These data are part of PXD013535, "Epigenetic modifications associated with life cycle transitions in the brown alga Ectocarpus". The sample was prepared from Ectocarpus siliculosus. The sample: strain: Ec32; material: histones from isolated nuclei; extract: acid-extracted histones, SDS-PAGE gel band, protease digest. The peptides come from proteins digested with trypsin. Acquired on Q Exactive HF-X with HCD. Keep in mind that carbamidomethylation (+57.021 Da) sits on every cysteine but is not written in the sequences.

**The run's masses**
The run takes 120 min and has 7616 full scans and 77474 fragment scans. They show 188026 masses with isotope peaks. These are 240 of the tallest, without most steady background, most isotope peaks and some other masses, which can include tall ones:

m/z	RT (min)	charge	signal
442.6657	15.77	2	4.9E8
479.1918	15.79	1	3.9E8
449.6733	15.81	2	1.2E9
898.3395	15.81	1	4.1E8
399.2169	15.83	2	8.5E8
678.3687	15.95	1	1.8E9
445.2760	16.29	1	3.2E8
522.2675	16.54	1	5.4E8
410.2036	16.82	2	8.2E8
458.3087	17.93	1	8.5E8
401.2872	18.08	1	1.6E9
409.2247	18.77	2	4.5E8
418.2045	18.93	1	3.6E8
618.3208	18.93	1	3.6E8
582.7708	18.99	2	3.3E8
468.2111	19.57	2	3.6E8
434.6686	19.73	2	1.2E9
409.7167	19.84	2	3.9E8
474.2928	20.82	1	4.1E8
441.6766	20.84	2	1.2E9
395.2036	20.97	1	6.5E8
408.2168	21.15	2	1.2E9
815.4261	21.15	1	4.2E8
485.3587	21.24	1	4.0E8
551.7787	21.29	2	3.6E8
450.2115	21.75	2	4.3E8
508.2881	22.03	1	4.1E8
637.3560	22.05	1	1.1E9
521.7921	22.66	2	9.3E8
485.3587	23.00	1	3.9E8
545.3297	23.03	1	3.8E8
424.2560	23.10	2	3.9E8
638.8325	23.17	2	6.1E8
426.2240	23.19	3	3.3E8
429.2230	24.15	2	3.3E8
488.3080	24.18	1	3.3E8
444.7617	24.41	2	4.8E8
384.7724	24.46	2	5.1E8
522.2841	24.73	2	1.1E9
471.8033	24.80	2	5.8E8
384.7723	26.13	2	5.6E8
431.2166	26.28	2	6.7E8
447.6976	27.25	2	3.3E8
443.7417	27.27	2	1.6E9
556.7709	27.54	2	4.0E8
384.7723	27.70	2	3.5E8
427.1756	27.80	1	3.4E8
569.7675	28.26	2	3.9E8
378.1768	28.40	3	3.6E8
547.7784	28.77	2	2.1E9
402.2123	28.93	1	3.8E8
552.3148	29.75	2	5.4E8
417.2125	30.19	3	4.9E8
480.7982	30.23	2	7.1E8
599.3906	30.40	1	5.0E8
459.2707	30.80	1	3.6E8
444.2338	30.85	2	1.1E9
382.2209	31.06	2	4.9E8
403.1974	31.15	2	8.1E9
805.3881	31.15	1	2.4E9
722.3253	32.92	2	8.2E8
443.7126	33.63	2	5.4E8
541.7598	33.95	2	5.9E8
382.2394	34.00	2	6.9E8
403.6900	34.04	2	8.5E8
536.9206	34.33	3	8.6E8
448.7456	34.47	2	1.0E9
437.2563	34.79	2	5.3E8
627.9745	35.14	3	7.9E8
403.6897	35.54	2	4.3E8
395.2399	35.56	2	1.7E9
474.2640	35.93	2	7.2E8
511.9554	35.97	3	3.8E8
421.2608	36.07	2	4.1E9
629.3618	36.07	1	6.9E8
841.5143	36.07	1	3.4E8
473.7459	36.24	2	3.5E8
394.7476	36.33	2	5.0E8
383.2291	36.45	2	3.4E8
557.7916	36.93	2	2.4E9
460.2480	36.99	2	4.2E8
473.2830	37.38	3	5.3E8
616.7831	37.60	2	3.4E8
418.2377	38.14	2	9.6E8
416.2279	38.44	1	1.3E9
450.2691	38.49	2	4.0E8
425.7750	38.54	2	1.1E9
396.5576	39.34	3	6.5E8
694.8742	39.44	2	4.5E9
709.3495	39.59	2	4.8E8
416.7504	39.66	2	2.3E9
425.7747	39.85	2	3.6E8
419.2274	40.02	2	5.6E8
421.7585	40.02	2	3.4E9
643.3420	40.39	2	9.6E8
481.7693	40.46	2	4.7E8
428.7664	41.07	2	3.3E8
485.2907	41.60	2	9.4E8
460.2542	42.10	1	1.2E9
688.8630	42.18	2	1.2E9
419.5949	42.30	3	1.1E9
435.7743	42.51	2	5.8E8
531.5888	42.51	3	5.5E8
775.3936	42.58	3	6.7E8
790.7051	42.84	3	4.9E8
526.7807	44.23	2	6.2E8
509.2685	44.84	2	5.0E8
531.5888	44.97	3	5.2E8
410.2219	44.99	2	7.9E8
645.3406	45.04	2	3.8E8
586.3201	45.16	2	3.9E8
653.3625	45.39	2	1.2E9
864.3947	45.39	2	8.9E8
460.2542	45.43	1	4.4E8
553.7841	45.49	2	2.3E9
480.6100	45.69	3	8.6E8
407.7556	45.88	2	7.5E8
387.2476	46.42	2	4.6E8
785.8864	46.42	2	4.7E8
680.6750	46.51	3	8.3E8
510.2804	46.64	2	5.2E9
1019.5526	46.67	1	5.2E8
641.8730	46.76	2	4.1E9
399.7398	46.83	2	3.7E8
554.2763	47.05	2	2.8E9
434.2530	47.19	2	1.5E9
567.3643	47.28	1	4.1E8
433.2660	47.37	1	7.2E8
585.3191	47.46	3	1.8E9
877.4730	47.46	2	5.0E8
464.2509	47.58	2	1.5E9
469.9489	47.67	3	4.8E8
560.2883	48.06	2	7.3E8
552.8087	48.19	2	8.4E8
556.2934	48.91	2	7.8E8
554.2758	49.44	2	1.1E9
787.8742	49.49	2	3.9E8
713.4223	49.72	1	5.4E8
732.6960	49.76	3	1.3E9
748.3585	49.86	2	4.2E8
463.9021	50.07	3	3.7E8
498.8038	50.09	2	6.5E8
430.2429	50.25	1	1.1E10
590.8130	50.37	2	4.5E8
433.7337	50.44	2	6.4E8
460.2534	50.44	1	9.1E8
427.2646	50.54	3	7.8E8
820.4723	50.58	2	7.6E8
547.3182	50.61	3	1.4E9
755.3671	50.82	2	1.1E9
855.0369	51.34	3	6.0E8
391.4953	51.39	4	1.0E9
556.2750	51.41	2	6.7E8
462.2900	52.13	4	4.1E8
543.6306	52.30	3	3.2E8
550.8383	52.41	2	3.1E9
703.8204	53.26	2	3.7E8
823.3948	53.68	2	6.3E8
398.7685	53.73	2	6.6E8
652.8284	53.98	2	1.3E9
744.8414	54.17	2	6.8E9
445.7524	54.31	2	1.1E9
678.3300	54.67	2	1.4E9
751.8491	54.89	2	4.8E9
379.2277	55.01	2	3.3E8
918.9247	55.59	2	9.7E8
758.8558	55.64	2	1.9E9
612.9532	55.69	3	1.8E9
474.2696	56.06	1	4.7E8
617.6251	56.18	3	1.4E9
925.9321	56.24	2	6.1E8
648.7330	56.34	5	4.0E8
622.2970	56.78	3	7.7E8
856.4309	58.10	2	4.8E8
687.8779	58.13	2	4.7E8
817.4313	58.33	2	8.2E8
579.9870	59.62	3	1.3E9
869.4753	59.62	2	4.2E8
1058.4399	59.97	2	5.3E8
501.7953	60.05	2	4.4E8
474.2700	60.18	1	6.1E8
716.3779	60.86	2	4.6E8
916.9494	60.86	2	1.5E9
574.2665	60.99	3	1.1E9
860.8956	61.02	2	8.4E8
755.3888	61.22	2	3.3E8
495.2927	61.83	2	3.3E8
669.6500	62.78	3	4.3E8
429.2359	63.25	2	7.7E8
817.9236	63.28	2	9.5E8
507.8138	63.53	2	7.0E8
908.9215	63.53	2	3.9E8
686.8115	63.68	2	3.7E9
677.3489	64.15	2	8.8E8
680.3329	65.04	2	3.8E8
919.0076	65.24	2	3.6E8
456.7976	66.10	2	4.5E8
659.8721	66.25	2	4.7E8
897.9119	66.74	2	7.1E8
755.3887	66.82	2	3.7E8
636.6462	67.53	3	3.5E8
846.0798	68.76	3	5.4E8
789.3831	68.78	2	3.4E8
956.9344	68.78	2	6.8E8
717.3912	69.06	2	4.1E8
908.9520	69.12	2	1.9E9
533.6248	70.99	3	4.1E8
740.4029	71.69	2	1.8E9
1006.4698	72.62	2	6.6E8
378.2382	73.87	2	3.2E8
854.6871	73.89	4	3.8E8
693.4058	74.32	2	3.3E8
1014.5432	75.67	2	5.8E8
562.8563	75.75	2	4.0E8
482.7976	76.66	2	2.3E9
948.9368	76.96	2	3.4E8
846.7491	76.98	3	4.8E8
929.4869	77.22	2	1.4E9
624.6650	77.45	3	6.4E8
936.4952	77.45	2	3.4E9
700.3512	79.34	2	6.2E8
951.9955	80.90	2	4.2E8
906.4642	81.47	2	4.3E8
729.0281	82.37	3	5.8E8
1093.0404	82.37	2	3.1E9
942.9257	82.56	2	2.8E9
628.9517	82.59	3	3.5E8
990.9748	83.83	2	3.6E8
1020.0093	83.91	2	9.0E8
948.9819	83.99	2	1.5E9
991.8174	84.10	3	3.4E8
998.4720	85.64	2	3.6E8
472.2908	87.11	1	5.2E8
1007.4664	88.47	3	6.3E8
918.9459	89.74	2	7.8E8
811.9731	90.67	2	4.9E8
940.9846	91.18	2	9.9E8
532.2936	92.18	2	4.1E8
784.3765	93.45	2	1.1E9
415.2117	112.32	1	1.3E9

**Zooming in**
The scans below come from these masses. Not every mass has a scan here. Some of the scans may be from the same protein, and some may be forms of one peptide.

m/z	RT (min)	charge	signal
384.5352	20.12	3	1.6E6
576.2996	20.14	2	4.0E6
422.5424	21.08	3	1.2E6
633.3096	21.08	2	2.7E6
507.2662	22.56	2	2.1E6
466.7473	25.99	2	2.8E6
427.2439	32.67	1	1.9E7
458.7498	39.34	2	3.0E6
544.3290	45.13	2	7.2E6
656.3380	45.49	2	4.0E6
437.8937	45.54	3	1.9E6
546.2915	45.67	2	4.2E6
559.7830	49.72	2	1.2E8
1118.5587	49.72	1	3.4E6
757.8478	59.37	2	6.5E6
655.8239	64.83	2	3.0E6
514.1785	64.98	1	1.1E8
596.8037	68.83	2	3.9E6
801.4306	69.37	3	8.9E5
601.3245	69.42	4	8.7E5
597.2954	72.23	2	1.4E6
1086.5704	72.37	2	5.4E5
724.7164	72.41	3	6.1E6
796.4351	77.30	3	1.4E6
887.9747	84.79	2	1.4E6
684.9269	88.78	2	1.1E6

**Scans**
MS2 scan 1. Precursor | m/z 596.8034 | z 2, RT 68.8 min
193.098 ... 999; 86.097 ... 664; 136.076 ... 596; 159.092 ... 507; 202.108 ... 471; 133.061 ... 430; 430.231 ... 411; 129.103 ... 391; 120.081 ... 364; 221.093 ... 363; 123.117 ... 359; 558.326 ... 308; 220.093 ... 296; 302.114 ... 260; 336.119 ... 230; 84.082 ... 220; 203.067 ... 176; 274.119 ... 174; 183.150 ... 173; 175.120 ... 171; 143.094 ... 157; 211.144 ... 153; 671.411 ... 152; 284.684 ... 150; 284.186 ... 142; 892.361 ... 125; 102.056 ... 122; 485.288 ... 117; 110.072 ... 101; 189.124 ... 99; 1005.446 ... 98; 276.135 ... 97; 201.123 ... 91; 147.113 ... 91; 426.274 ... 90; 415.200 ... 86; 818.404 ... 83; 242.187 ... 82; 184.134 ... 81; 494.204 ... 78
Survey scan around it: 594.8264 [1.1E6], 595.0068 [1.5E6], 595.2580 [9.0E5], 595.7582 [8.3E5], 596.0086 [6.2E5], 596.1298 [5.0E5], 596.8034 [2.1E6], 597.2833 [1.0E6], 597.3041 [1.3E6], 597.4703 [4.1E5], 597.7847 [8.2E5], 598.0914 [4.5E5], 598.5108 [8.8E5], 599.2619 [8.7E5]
Marked peaks: a2 193.098 | imm(L/I) 86.097 | imm(Y) 136.076 | imm(W) 159.092 | y1 133.061 | y4 430.231 | b2 221.093 | y5 558.326 | y2 220.093 | int. DW 302.114 | b3 336.119 | imm(K-NH3) 84.082 | y2-NH3 203.067 | int. DW-CO 274.119 | int. PI-CO 183.150 | int. PI 211.144 | y6 671.411 | int. IS 201.123 | int. KPIS 426.274 | int. DWL 415.200 | int. LK 242.187
Call: GYDWLKPISN
Certainty: almost certain

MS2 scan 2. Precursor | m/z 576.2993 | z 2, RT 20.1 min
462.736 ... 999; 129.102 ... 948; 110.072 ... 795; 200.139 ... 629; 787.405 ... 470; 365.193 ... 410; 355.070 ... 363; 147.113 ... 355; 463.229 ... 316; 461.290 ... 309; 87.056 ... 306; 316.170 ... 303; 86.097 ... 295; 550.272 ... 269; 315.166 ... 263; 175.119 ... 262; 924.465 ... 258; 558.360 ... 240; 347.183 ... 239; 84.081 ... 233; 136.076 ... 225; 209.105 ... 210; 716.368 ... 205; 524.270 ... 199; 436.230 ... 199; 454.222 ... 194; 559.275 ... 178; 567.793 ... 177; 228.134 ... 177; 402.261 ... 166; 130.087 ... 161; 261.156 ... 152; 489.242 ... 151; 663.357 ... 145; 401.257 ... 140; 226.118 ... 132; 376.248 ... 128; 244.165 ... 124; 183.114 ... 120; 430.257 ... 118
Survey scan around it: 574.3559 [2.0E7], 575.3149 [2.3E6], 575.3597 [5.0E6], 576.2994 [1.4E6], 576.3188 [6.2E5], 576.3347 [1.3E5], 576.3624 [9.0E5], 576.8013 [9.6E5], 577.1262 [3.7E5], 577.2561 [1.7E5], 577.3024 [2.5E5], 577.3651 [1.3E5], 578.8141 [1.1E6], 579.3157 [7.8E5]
Marked peaks: y8 2+ 462.736 | y1-H2O 129.102 | imm(H) 110.072 | a2 200.139 | y7 787.405 | b3 365.193 | y1 147.113 | a1 87.056 | imm(L/I) 86.097 | b5 550.272 | y8 924.465 | b3-H2O 347.183 | imm(K-NH3) 84.081 | int. HA 209.105 | y6 716.368 | b4 436.230 | y8-NH3 2+ 454.222 | b2 228.134 | y1-NH3 130.087 | y2 261.156 | y4 489.242 | b6 663.357
Call: NLHANINNNK
Certainty: almost certain

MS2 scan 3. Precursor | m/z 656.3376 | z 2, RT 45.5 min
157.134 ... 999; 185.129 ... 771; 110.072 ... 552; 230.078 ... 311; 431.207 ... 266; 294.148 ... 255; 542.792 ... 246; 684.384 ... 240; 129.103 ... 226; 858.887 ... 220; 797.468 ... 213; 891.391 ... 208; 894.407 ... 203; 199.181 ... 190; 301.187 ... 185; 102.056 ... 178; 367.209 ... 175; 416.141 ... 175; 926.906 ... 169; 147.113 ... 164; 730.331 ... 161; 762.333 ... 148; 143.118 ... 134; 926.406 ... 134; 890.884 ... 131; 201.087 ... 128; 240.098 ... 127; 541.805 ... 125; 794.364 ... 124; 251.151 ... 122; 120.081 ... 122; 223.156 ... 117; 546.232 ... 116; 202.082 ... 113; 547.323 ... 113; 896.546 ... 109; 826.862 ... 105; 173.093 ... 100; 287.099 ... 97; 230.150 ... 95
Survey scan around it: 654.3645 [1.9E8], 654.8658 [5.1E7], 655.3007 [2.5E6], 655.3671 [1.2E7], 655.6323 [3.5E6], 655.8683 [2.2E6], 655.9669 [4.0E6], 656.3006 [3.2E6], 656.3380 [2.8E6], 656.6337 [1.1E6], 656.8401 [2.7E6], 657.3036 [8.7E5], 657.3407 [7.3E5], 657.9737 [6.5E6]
Marked peaks: imm(H) 110.072 | b2 230.078 | y6 684.384 | y1-H2O 129.103 | y7 797.468 | b8-H2O 894.407 | y3 301.187 | imm(E) 102.056 | b4 416.141 | y1 147.113 | y10 2+ 541.805 | imm(F) 120.081 | a2 202.082 | y5 547.323 | b3 287.099
Call: NDGEVIHFVGPK
Certainty: almost certain

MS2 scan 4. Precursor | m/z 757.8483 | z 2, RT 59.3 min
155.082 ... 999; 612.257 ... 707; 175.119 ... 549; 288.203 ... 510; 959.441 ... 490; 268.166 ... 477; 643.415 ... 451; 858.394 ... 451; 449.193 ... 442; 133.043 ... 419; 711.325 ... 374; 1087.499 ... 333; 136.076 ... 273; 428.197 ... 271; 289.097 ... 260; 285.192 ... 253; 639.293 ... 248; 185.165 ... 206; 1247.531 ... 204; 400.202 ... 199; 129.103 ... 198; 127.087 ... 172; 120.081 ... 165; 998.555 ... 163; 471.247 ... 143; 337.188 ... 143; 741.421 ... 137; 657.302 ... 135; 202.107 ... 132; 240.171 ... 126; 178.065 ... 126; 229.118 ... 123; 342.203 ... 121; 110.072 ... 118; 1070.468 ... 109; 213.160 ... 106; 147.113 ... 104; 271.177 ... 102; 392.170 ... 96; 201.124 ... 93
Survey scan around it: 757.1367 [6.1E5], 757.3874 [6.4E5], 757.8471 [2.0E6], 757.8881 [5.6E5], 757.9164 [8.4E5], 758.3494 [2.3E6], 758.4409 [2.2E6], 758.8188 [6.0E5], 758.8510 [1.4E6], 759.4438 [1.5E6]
Marked peaks: none made
Call: no peptide assigned

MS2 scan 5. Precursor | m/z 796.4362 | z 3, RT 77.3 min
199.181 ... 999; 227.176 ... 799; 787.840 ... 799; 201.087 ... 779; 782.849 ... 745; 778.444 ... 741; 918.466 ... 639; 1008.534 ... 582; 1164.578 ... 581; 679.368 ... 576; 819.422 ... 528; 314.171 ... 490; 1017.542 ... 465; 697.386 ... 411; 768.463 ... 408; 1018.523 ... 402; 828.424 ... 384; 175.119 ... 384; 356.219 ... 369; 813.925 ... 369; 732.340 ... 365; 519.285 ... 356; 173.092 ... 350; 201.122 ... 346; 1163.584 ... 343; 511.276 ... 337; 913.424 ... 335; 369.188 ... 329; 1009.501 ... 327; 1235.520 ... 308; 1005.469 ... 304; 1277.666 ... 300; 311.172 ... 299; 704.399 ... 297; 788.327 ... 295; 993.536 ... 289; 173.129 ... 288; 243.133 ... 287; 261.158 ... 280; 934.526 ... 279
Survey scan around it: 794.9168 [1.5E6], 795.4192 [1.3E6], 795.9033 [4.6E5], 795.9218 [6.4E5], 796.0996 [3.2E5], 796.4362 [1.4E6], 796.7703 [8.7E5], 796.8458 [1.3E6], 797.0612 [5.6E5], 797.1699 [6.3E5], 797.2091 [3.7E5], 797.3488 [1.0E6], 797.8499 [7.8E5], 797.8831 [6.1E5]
Marked peaks: a2 199.181 | b2 227.176 | y8 918.466 | y9 1017.542 | b3 356.219 | y14 2+ 813.925 | b4 519.285 | y16 2+ 934.526
Call: LLEYIKPDFIHVMQDGQIVK selected as M+1
Certainty: more likely than not

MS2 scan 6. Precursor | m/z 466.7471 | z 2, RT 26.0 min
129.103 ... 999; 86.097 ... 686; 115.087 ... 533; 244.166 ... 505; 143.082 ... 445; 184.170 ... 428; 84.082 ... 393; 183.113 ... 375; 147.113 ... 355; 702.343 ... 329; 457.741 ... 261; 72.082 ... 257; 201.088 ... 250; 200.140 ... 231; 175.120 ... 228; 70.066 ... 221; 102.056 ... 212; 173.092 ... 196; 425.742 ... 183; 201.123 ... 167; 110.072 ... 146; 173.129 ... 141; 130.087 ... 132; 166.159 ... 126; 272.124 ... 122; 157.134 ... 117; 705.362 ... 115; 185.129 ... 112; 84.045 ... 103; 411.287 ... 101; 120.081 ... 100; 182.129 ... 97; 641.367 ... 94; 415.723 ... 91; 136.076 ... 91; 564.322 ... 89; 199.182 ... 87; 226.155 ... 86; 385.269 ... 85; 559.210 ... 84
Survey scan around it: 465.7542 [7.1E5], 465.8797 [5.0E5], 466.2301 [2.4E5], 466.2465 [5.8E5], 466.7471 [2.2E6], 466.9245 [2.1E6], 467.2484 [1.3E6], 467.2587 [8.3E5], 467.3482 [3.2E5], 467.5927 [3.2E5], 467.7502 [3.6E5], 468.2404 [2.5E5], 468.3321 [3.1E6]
Marked peaks: y1-H2O 129.103 | imm(L/I) 86.097 | y2 244.166 | imm(K-NH3) 84.082 | y1 147.113 | precursor-H2O 2+ 457.741 | imm(V) 72.082 | a2 200.140 | imm(P) 70.066 | y1-NH3 130.087 | y6 705.362 | imm(Q-NH3) 84.045 | y2-H2O 226.155 | b5-NH3 559.210
Call: QVSM(+15.99)NLPK
Certainty: highly likely

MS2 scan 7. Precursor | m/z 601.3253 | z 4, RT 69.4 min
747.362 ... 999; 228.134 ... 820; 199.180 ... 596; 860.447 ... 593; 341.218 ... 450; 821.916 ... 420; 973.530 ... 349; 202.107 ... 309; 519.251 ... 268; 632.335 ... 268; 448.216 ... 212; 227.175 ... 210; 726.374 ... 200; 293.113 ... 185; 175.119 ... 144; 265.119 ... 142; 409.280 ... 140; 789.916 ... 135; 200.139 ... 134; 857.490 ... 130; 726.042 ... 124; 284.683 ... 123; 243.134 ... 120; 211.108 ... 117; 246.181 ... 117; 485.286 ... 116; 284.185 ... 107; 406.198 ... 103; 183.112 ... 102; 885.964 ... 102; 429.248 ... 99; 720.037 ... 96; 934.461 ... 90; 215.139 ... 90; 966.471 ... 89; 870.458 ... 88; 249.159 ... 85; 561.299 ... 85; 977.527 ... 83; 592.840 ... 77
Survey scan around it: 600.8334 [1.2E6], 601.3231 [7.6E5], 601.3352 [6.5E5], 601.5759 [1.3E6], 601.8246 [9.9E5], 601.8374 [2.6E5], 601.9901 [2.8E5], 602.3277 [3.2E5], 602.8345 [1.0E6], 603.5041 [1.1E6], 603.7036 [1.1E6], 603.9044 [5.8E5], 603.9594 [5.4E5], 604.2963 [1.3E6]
Marked peaks: a2 199.180 | y14 2+ 821.916 | b2 227.175 | y18 3+ isotope 726.374 | y14-CH4SO 2+ 789.916 | y18 3+ 726.042 | y2 246.181 | y15 2+ 885.964 | y8 934.461
Call: LLEYIKPDFIHVM(+15.99)QDGQIVK
Certainty: highly likely
Apparently also in the isolation window: LNLIDLAGSER, charge 2, m/z 600.83; its peaks: y1 175.119 | b2 228.134 | b3 341.218 | y4 448.216 | y5 519.251 | y6 632.335 | y7 747.362 | y8 860.447 | y9 973.530

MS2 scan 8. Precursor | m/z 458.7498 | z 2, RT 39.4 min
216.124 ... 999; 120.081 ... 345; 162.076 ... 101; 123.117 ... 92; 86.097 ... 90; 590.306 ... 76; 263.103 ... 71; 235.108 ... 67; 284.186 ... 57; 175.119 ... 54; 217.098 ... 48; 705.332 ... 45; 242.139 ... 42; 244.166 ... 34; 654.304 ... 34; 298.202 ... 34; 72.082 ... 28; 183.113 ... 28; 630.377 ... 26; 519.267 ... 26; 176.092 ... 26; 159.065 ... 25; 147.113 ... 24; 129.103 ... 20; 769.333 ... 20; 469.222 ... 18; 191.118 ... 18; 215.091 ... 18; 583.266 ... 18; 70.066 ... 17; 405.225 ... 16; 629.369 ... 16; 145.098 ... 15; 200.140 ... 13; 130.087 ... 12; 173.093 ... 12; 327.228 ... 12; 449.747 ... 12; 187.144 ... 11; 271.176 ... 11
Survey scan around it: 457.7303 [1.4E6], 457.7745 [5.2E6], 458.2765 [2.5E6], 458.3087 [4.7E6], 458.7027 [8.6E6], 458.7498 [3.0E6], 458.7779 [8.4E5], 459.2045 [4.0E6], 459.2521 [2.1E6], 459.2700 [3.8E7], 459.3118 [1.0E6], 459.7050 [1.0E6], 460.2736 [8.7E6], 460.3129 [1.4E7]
Marked peaks: imm(L/I) 86.097 | y2 244.166 | imm(V) 72.082 | y1 147.113 | y1-H2O 129.103 | imm(P) 70.066 | a2 200.140 | y1-NH3 130.087 | precursor-H2O 2+ 449.747
Call: QVSMNLPK
Certainty: highly likely
Apparently also in the isolation window: FDANFM(+15.99)R, charge 2, m/z 458.70; its peaks: y1 175.119 | b2 263.103 | y3 469.222 | y4 583.266 | y5 654.304 | y6 769.333

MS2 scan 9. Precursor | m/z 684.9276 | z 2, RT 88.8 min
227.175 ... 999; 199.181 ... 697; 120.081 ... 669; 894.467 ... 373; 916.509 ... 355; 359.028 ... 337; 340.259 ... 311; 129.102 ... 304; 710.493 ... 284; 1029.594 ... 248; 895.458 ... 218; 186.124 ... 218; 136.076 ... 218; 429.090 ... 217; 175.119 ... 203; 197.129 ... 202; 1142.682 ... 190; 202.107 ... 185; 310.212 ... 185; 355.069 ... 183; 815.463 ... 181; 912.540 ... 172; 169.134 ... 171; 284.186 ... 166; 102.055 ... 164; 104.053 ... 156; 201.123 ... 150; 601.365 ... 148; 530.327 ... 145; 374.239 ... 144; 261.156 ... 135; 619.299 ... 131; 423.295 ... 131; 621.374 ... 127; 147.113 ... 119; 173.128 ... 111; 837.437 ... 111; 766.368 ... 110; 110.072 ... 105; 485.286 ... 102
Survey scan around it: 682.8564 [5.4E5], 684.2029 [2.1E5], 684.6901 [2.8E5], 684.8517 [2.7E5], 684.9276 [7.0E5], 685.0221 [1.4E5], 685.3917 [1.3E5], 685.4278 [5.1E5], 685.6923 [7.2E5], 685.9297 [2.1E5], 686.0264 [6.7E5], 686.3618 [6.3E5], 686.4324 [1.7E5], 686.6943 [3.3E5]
Marked peaks: b2 227.175 | a2 199.181 | y9 916.509 | b3 340.259 | y1-H2O 129.102 | y10 1029.594 | y11 1142.682 | y8 815.463 | y6 601.365 | y5 530.327 | y3 374.239 | y2 261.156 | y1 147.113
Call: LLLLTDVAGVLNK
Certainty: almost certain

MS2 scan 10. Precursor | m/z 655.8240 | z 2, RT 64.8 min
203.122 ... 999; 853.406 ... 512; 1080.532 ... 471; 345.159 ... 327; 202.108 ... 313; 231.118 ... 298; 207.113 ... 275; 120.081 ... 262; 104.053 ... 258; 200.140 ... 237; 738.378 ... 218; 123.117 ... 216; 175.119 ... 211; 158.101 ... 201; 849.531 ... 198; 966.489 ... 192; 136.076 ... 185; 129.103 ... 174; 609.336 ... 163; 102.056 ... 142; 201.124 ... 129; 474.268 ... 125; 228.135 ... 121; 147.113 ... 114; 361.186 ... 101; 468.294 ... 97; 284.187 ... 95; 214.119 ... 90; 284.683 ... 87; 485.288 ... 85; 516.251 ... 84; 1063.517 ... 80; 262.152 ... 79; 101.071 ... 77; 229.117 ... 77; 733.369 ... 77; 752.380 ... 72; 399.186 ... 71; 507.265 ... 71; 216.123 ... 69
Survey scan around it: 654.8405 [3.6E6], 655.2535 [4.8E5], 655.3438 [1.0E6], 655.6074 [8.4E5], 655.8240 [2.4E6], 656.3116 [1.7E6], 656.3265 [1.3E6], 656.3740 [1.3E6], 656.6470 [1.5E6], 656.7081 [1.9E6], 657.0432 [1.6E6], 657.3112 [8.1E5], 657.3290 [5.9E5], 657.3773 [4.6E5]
Marked peaks: a2 203.122 | y7 853.406 | y9 1080.532 | b3 345.159 | b2 231.118 | imm(F) 120.081 | imm(M) 104.053 | int. NL-CO 200.140 | y6 738.378 | y1 175.119 | y8 966.489 | y5 609.336 | imm(E) 102.056 | int. IS 201.124 | int. NL 228.135 | int. VN 214.119 | y2 262.152 | int. LD 229.117
Call: MVNLDESFISR
Certainty: almost certain

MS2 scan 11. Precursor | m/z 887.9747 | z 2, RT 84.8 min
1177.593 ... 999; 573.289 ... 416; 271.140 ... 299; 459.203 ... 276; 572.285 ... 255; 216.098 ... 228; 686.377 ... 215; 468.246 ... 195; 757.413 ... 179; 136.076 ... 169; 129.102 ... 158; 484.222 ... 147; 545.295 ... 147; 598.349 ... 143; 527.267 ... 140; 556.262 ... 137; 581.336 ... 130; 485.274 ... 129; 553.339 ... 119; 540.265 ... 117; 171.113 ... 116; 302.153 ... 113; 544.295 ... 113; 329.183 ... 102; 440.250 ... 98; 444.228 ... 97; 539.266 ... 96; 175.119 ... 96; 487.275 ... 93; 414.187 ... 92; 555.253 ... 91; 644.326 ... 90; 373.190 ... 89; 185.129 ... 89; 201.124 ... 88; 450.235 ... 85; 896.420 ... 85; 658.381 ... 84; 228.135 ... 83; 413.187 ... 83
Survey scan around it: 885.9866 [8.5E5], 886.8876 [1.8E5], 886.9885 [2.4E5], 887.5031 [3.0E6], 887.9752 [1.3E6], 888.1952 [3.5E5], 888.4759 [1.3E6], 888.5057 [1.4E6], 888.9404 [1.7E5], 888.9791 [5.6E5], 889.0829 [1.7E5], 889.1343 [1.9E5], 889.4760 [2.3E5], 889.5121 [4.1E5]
Marked peaks: y10 1177.593 | b5-NH3 468.246 | y1-H2O 129.102 | b6-NH3 581.336 | b5 485.274 | int. PAIEE 540.265 | b2 171.113 | int. TNI 329.183 | y4 539.266 | y7 896.420
Call: IGVTNIPAIEEVNMFK
Certainty: highly likely

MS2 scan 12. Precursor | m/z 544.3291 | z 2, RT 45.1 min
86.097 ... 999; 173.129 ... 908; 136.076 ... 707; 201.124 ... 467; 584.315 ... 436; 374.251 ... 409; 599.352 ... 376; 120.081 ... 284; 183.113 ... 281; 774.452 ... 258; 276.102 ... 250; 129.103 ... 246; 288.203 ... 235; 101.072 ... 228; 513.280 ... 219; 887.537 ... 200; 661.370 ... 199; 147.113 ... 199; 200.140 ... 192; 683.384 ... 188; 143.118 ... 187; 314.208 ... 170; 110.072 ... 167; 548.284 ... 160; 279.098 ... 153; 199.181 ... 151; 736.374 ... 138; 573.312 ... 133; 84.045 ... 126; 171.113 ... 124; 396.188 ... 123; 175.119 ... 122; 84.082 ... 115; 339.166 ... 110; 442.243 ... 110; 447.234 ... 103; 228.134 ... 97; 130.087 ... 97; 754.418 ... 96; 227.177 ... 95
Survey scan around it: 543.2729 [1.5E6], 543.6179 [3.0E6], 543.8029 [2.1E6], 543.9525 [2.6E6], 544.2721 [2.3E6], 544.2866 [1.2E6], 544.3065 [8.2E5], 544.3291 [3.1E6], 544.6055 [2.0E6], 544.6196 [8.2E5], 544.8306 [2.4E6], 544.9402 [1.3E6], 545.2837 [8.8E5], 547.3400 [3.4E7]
Marked peaks: imm(L/I) 86.097 | a2 173.129 | imm(Y) 136.076 | b2 201.124 | b2-H2O 183.113 | y6 774.452 | y1-H2O 129.103 | y7 887.537 | y5 661.370 | y1 147.113 | b3 314.208 | imm(H) 110.072 | y4 548.284 | int. II-CO 199.181 | imm(K-NH3) 84.082 | y3 447.234 | y1-NH3 130.087 | int. II 227.177
Call: SIILITHYK
Certainty: almost certain
Apparently also in the isolation window: QVQGLYDAAVAAGHTK, charge 3, m/z 543.62; its peaks: b2 228.134 | y4 442.243 | y5 513.280 | y6 584.315 | y7 683.384 | y8 754.418

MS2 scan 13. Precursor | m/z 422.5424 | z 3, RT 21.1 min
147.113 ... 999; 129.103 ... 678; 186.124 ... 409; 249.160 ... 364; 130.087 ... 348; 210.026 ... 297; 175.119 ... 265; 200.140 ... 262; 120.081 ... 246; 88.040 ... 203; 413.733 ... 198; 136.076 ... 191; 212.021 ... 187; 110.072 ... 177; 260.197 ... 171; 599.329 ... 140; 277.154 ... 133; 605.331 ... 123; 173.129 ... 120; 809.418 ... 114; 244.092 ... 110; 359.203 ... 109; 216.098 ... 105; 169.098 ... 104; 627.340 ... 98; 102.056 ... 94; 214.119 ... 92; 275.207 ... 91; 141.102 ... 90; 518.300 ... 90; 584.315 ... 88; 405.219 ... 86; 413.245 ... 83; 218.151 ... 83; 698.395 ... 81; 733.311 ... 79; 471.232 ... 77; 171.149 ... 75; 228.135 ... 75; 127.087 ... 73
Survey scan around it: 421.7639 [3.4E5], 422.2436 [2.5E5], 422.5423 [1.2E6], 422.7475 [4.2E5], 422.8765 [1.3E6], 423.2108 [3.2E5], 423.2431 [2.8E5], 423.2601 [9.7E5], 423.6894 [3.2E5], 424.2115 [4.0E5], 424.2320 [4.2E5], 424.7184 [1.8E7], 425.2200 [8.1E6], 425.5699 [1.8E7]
Marked peaks: y1 147.113 | y1-H2O 129.103 | a2 186.124 | y1-NH3 130.087 | imm(F) 120.081 | y6 605.331 | y8 809.418 | int. GGE 244.092 | imm(E) 102.056 | b2 214.119 | y2 275.207 | y5 518.300 | y8 2+ 405.219
Call: NVNEGFSGGEKK
Certainty: almost certain

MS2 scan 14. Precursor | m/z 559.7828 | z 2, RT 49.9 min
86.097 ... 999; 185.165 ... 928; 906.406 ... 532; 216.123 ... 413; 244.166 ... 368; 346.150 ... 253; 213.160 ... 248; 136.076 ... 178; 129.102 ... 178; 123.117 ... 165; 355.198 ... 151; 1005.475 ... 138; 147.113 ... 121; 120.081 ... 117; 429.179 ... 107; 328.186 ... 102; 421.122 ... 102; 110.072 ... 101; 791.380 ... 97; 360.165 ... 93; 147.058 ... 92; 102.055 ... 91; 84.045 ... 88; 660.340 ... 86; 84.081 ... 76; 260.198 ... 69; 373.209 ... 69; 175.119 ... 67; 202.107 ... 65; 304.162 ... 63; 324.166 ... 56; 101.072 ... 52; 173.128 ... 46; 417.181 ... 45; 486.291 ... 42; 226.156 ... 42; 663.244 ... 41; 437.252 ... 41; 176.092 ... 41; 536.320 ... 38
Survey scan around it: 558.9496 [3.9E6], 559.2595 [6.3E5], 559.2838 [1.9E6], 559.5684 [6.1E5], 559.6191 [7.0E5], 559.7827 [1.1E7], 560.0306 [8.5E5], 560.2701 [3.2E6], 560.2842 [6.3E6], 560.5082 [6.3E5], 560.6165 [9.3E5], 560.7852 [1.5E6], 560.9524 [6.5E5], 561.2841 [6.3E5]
Marked peaks: imm(L/I) 86.097 | a2 185.165 | y8 906.406 | b2 213.160 | y1-H2O 129.102 | y9 1005.475 | y1 147.113 | b3 328.186 | y7 791.380 | imm(E) 102.055 | imm(E-H2O) 84.045 | imm(K-NH3) 84.081
Call: IVDEETGEVK
Certainty: highly likely

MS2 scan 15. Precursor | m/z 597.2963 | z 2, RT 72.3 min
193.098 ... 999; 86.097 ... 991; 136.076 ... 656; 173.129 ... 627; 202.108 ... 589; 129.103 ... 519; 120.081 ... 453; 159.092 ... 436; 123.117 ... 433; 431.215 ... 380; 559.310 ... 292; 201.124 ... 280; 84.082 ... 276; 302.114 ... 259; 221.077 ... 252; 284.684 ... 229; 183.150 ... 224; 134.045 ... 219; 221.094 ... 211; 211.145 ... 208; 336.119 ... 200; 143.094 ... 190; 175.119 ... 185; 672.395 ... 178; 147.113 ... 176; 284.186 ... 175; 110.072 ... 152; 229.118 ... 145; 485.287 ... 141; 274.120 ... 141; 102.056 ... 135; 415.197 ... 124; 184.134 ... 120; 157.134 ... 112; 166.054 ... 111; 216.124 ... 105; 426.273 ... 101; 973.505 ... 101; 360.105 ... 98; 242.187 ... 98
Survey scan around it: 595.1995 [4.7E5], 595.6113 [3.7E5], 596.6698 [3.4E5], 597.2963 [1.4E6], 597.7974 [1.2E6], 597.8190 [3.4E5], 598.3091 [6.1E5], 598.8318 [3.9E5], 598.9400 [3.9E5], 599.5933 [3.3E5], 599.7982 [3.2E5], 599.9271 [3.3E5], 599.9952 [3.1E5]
Against scan 1, this peptide measures about 0.99 Da heavier. Recurring here: scan 1's b2 and b3. Moved by the same mass: that scan's y1 to 134.045, y2 to 221.077, y4 to 431.215, y5 to 559.310, y6 to 672.395.
Marked peaks: a2 193.098 | imm(L/I) 86.097 | imm(Y) 136.076 | int. IS-CO 173.129 | imm(W) 159.092 | y4 431.215 | y5 559.310 | int. IS 201.124 | imm(K-NH3) 84.082 | int. DW 302.114 | y2 221.077 | int. PI-CO 183.150 | y1 134.045 | b2 221.094 | int. PI 211.145 | b3 336.119 | y6 672.395 | int. DW-CO 274.120 | int. DWL 415.197 | int. KPIS 426.273 | int. LK 242.187
Call: GYDWLKPISN(+0.98)
Certainty: almost certain

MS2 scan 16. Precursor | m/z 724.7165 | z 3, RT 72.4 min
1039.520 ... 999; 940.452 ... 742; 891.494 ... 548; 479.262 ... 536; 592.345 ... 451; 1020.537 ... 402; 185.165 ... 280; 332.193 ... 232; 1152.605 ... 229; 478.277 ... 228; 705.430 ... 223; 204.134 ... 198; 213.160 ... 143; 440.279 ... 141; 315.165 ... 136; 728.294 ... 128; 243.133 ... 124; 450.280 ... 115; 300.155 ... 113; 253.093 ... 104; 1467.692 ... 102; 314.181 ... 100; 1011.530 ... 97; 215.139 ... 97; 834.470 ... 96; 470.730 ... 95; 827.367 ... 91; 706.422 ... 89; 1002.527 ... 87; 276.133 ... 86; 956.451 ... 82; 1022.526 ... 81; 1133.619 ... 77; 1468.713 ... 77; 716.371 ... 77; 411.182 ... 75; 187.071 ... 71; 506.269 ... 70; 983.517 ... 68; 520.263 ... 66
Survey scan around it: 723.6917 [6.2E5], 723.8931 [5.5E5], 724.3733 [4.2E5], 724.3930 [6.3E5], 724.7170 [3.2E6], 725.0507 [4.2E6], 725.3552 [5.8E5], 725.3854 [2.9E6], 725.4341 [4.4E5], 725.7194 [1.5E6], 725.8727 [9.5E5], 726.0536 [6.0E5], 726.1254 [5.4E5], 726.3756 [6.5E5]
Marked peaks: b10 1039.520 | b9 940.452 | y8 891.494 | y4 479.262 | y5 592.345 | y9 1020.537 | a2 185.165 | y3 332.193 | b11 1152.605 | b5 478.277 | y6 705.430 | y2 204.134 | b2 213.160 | y3-NH3 315.165 | int. IE 243.133 | a5 450.280 | int. IEG 300.155 | y3-H2O 314.181 | a10 1011.530 | int. IE-CO 215.139 | y7 834.470 | b9 2+ 470.730 | y9-H2O 1002.527 | int. FQ 276.133 | y10 1133.619 | int. EG 187.071 | b10 2+ 520.263
Call: VIAGHPSYDVIEGEILFQGK
Certainty: almost certain

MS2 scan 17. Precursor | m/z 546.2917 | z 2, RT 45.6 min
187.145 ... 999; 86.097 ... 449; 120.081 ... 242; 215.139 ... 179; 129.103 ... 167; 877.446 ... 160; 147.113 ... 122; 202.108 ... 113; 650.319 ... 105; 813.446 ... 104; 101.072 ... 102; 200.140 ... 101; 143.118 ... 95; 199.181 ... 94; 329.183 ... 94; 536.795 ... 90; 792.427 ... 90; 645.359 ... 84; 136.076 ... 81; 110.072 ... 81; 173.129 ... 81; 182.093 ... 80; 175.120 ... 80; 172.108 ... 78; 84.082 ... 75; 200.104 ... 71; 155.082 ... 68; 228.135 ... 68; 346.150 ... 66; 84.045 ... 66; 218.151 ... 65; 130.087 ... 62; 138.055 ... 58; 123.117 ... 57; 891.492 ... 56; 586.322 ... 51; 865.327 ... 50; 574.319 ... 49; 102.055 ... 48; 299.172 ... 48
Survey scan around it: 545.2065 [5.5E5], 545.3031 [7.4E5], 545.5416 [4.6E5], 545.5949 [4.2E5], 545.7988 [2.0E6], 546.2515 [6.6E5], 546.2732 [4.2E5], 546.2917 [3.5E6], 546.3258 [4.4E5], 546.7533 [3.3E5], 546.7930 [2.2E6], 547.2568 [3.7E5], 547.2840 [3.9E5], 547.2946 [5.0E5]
Marked peaks: a2 187.145 | imm(L/I) 86.097 | b2 215.139 | y1-H2O 129.103 | y7 877.446 | y1 147.113 | y5 650.319 | y7-CH4SO 813.446 | int. IN-CO 200.140 | b3 329.183 | imm(K-NH3) 84.082 | int. IN 228.135 | imm(E-H2O) 84.045 | y1-NH3 130.087 | y5-CH4SO 586.322 | imm(E) 102.055
Call: TINILM(+15.99)ENK
Certainty: almost certain

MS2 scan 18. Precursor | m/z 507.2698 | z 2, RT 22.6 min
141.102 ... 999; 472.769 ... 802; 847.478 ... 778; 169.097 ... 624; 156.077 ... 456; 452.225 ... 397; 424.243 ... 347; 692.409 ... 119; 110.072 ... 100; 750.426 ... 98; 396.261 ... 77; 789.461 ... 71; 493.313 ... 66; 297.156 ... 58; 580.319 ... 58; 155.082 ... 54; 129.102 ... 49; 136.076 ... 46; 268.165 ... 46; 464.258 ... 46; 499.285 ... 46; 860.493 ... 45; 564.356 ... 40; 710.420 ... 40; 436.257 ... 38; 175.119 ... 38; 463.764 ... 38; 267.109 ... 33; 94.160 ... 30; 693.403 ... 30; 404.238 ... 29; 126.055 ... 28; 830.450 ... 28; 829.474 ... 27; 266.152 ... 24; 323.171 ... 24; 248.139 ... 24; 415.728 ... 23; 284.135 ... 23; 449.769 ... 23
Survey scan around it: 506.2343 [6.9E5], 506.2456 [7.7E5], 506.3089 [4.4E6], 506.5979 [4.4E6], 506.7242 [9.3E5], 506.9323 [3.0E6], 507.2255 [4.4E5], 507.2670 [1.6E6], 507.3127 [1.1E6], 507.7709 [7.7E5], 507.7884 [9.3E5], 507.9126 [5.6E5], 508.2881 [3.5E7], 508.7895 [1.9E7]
Marked peaks: none made
Call: no reliable match

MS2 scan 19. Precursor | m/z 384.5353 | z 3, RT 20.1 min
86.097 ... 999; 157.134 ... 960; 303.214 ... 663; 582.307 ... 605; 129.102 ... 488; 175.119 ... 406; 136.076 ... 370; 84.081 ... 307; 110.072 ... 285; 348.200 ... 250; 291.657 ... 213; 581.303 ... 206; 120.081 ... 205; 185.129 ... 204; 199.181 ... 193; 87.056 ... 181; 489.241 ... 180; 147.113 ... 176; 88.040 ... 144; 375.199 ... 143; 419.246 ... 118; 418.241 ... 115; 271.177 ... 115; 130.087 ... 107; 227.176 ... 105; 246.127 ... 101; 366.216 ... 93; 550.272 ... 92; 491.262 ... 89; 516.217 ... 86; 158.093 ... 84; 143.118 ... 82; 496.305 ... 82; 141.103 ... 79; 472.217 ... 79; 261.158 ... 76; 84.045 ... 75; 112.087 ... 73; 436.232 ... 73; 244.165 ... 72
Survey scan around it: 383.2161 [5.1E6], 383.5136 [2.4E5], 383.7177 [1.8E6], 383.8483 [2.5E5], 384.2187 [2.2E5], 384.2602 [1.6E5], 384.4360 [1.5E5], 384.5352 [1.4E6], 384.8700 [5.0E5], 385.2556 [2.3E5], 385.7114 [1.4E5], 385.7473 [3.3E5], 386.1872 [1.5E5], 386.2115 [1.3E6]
Same neutral mass as scan 2, in a different charge state and at about the same time. Recurring here: scan 2's b4, b5, y1, y2 and y4.
Marked peaks: imm(L/I) 86.097 | y1-H2O 129.102 | imm(K-NH3) 84.081 | imm(H) 110.072 | a1 87.056 | y4 489.241 | y1 147.113 | y3 375.199 | y1-NH3 130.087 | b5 550.272 | y4-NH3 472.217 | y2 261.158 | b4 436.232
Call: NLHANINNNK
Certainty: almost certain

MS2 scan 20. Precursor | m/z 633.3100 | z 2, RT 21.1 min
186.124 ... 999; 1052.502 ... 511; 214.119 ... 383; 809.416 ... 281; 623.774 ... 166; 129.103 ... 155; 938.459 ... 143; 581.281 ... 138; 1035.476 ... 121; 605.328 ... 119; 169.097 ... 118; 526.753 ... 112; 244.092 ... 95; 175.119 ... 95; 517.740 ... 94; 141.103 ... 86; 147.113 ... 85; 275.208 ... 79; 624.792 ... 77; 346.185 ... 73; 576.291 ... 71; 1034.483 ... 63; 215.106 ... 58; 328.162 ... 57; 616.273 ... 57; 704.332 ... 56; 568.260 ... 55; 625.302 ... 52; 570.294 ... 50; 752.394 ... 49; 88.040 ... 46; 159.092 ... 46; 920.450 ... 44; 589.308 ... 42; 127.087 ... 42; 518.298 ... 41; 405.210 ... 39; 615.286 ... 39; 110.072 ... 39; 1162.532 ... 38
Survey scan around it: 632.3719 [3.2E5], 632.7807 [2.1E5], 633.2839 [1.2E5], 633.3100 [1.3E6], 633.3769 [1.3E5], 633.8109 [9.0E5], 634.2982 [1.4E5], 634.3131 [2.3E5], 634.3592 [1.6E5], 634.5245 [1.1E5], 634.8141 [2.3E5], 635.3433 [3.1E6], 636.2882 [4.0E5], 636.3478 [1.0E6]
The same neutral mass as scan 13, in a different charge state and at about the same time. Recurring here: scan 13's b2, y1, y2, y5, y6, y8 and y8 2+.
Marked peaks: a2 186.124 | y10 1052.502 | b2 214.119 | y8 809.416 | y1-H2O 129.103 | y9 938.459 | y10-NH3 1035.476 | y6 605.328 | y10 2+ 526.753 | int. NE 244.092 | y1 147.113 | y2 275.208 | precursor-NH3 2+ 624.792 | y11 2+ 576.291 | y10-H2O 1034.483 | b3 328.162 | y7 752.394 | y9-H2O 920.450 | y5 518.298 | y8 2+ 405.210
Call: NVNEGFSGGEKK
Certainty: almost certain

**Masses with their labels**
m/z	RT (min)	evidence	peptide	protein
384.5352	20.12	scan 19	NLHANINNNK	ycf16
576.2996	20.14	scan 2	NLHANINNNK	ycf16
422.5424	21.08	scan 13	NVNEGFSGGEKK	ycf16
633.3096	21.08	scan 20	NVNEGFSGGEKK	ycf16
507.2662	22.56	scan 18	unknown	-
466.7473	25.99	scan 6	QVSM(+15.99)NLPK	ycf16
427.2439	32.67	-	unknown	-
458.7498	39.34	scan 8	QVSMNLPK	ycf16
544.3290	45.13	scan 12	SIILITHYK	ycf16
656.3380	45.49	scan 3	NDGEVIHFVGPK	Nascent polypeptide-associated complex subunit beta (D7G5C4)
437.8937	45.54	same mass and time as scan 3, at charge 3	NDGEVIHFVGPK	Nascent polypeptide-associated complex subunit beta (D7G5C4)
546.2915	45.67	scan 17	TINILM(+15.99)ENK	ycf16
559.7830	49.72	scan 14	IVDEETGEVK	ARGB
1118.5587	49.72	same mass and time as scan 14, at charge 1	IVDEETGEVK	ARGB
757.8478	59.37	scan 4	unknown	-
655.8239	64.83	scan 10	MVNLDESFISR	ycf16
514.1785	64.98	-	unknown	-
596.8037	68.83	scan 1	GYDWLKPISN	ycf16
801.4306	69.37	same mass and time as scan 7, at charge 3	LLEYIKPDFIHVM(+15.99)QDGQIVK	ycf16
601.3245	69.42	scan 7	LLEYIKPDFIHVM(+15.99)QDGQIVK	ycf16
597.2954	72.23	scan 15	GYDWLKPISN(+0.98)	ycf16
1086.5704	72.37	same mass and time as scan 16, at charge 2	VIAGHPSYDVIEGEILFQGK	ycf16
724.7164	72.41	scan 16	VIAGHPSYDVIEGEILFQGK	ycf16
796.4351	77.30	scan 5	LLEYIKPDFIHVMQDGQIVK selected as M+1 (uncertain)	ycf16, if the peptide is right
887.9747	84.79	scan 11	IGVTNIPAIEEVNMFK	Nascent polypeptide-associated complex subunit beta (D7G5C4)
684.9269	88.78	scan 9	LLLLTDVAGVLNK	ARGB

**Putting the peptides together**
- Scans 1, 2, 6, 7, 8, 10, 12, 13, 15, 16, 17, 19 and 20: 9 peptides of Uncharacterized protein ycf16 (ycf16, D1J705). These scans cover residues 13-22, 53-72, 114-121, 137-159, 194-202, 205-213, 215-234 and 248-257 of its 257 residues. Scan 5 may belong here too.
- Scans 3 and 11: 2 peptides of Nascent polypeptide-associated complex subunit beta (Esi_0063_0123, D7G5C4). These scans cover residues 48-75 of its 148 residues.
- Scans 9 and 14: 2 peptides of acetylglutamate kinase (ARGB, D8LH55). These scans cover residues 203-212 and 274-286 of its 359 residues.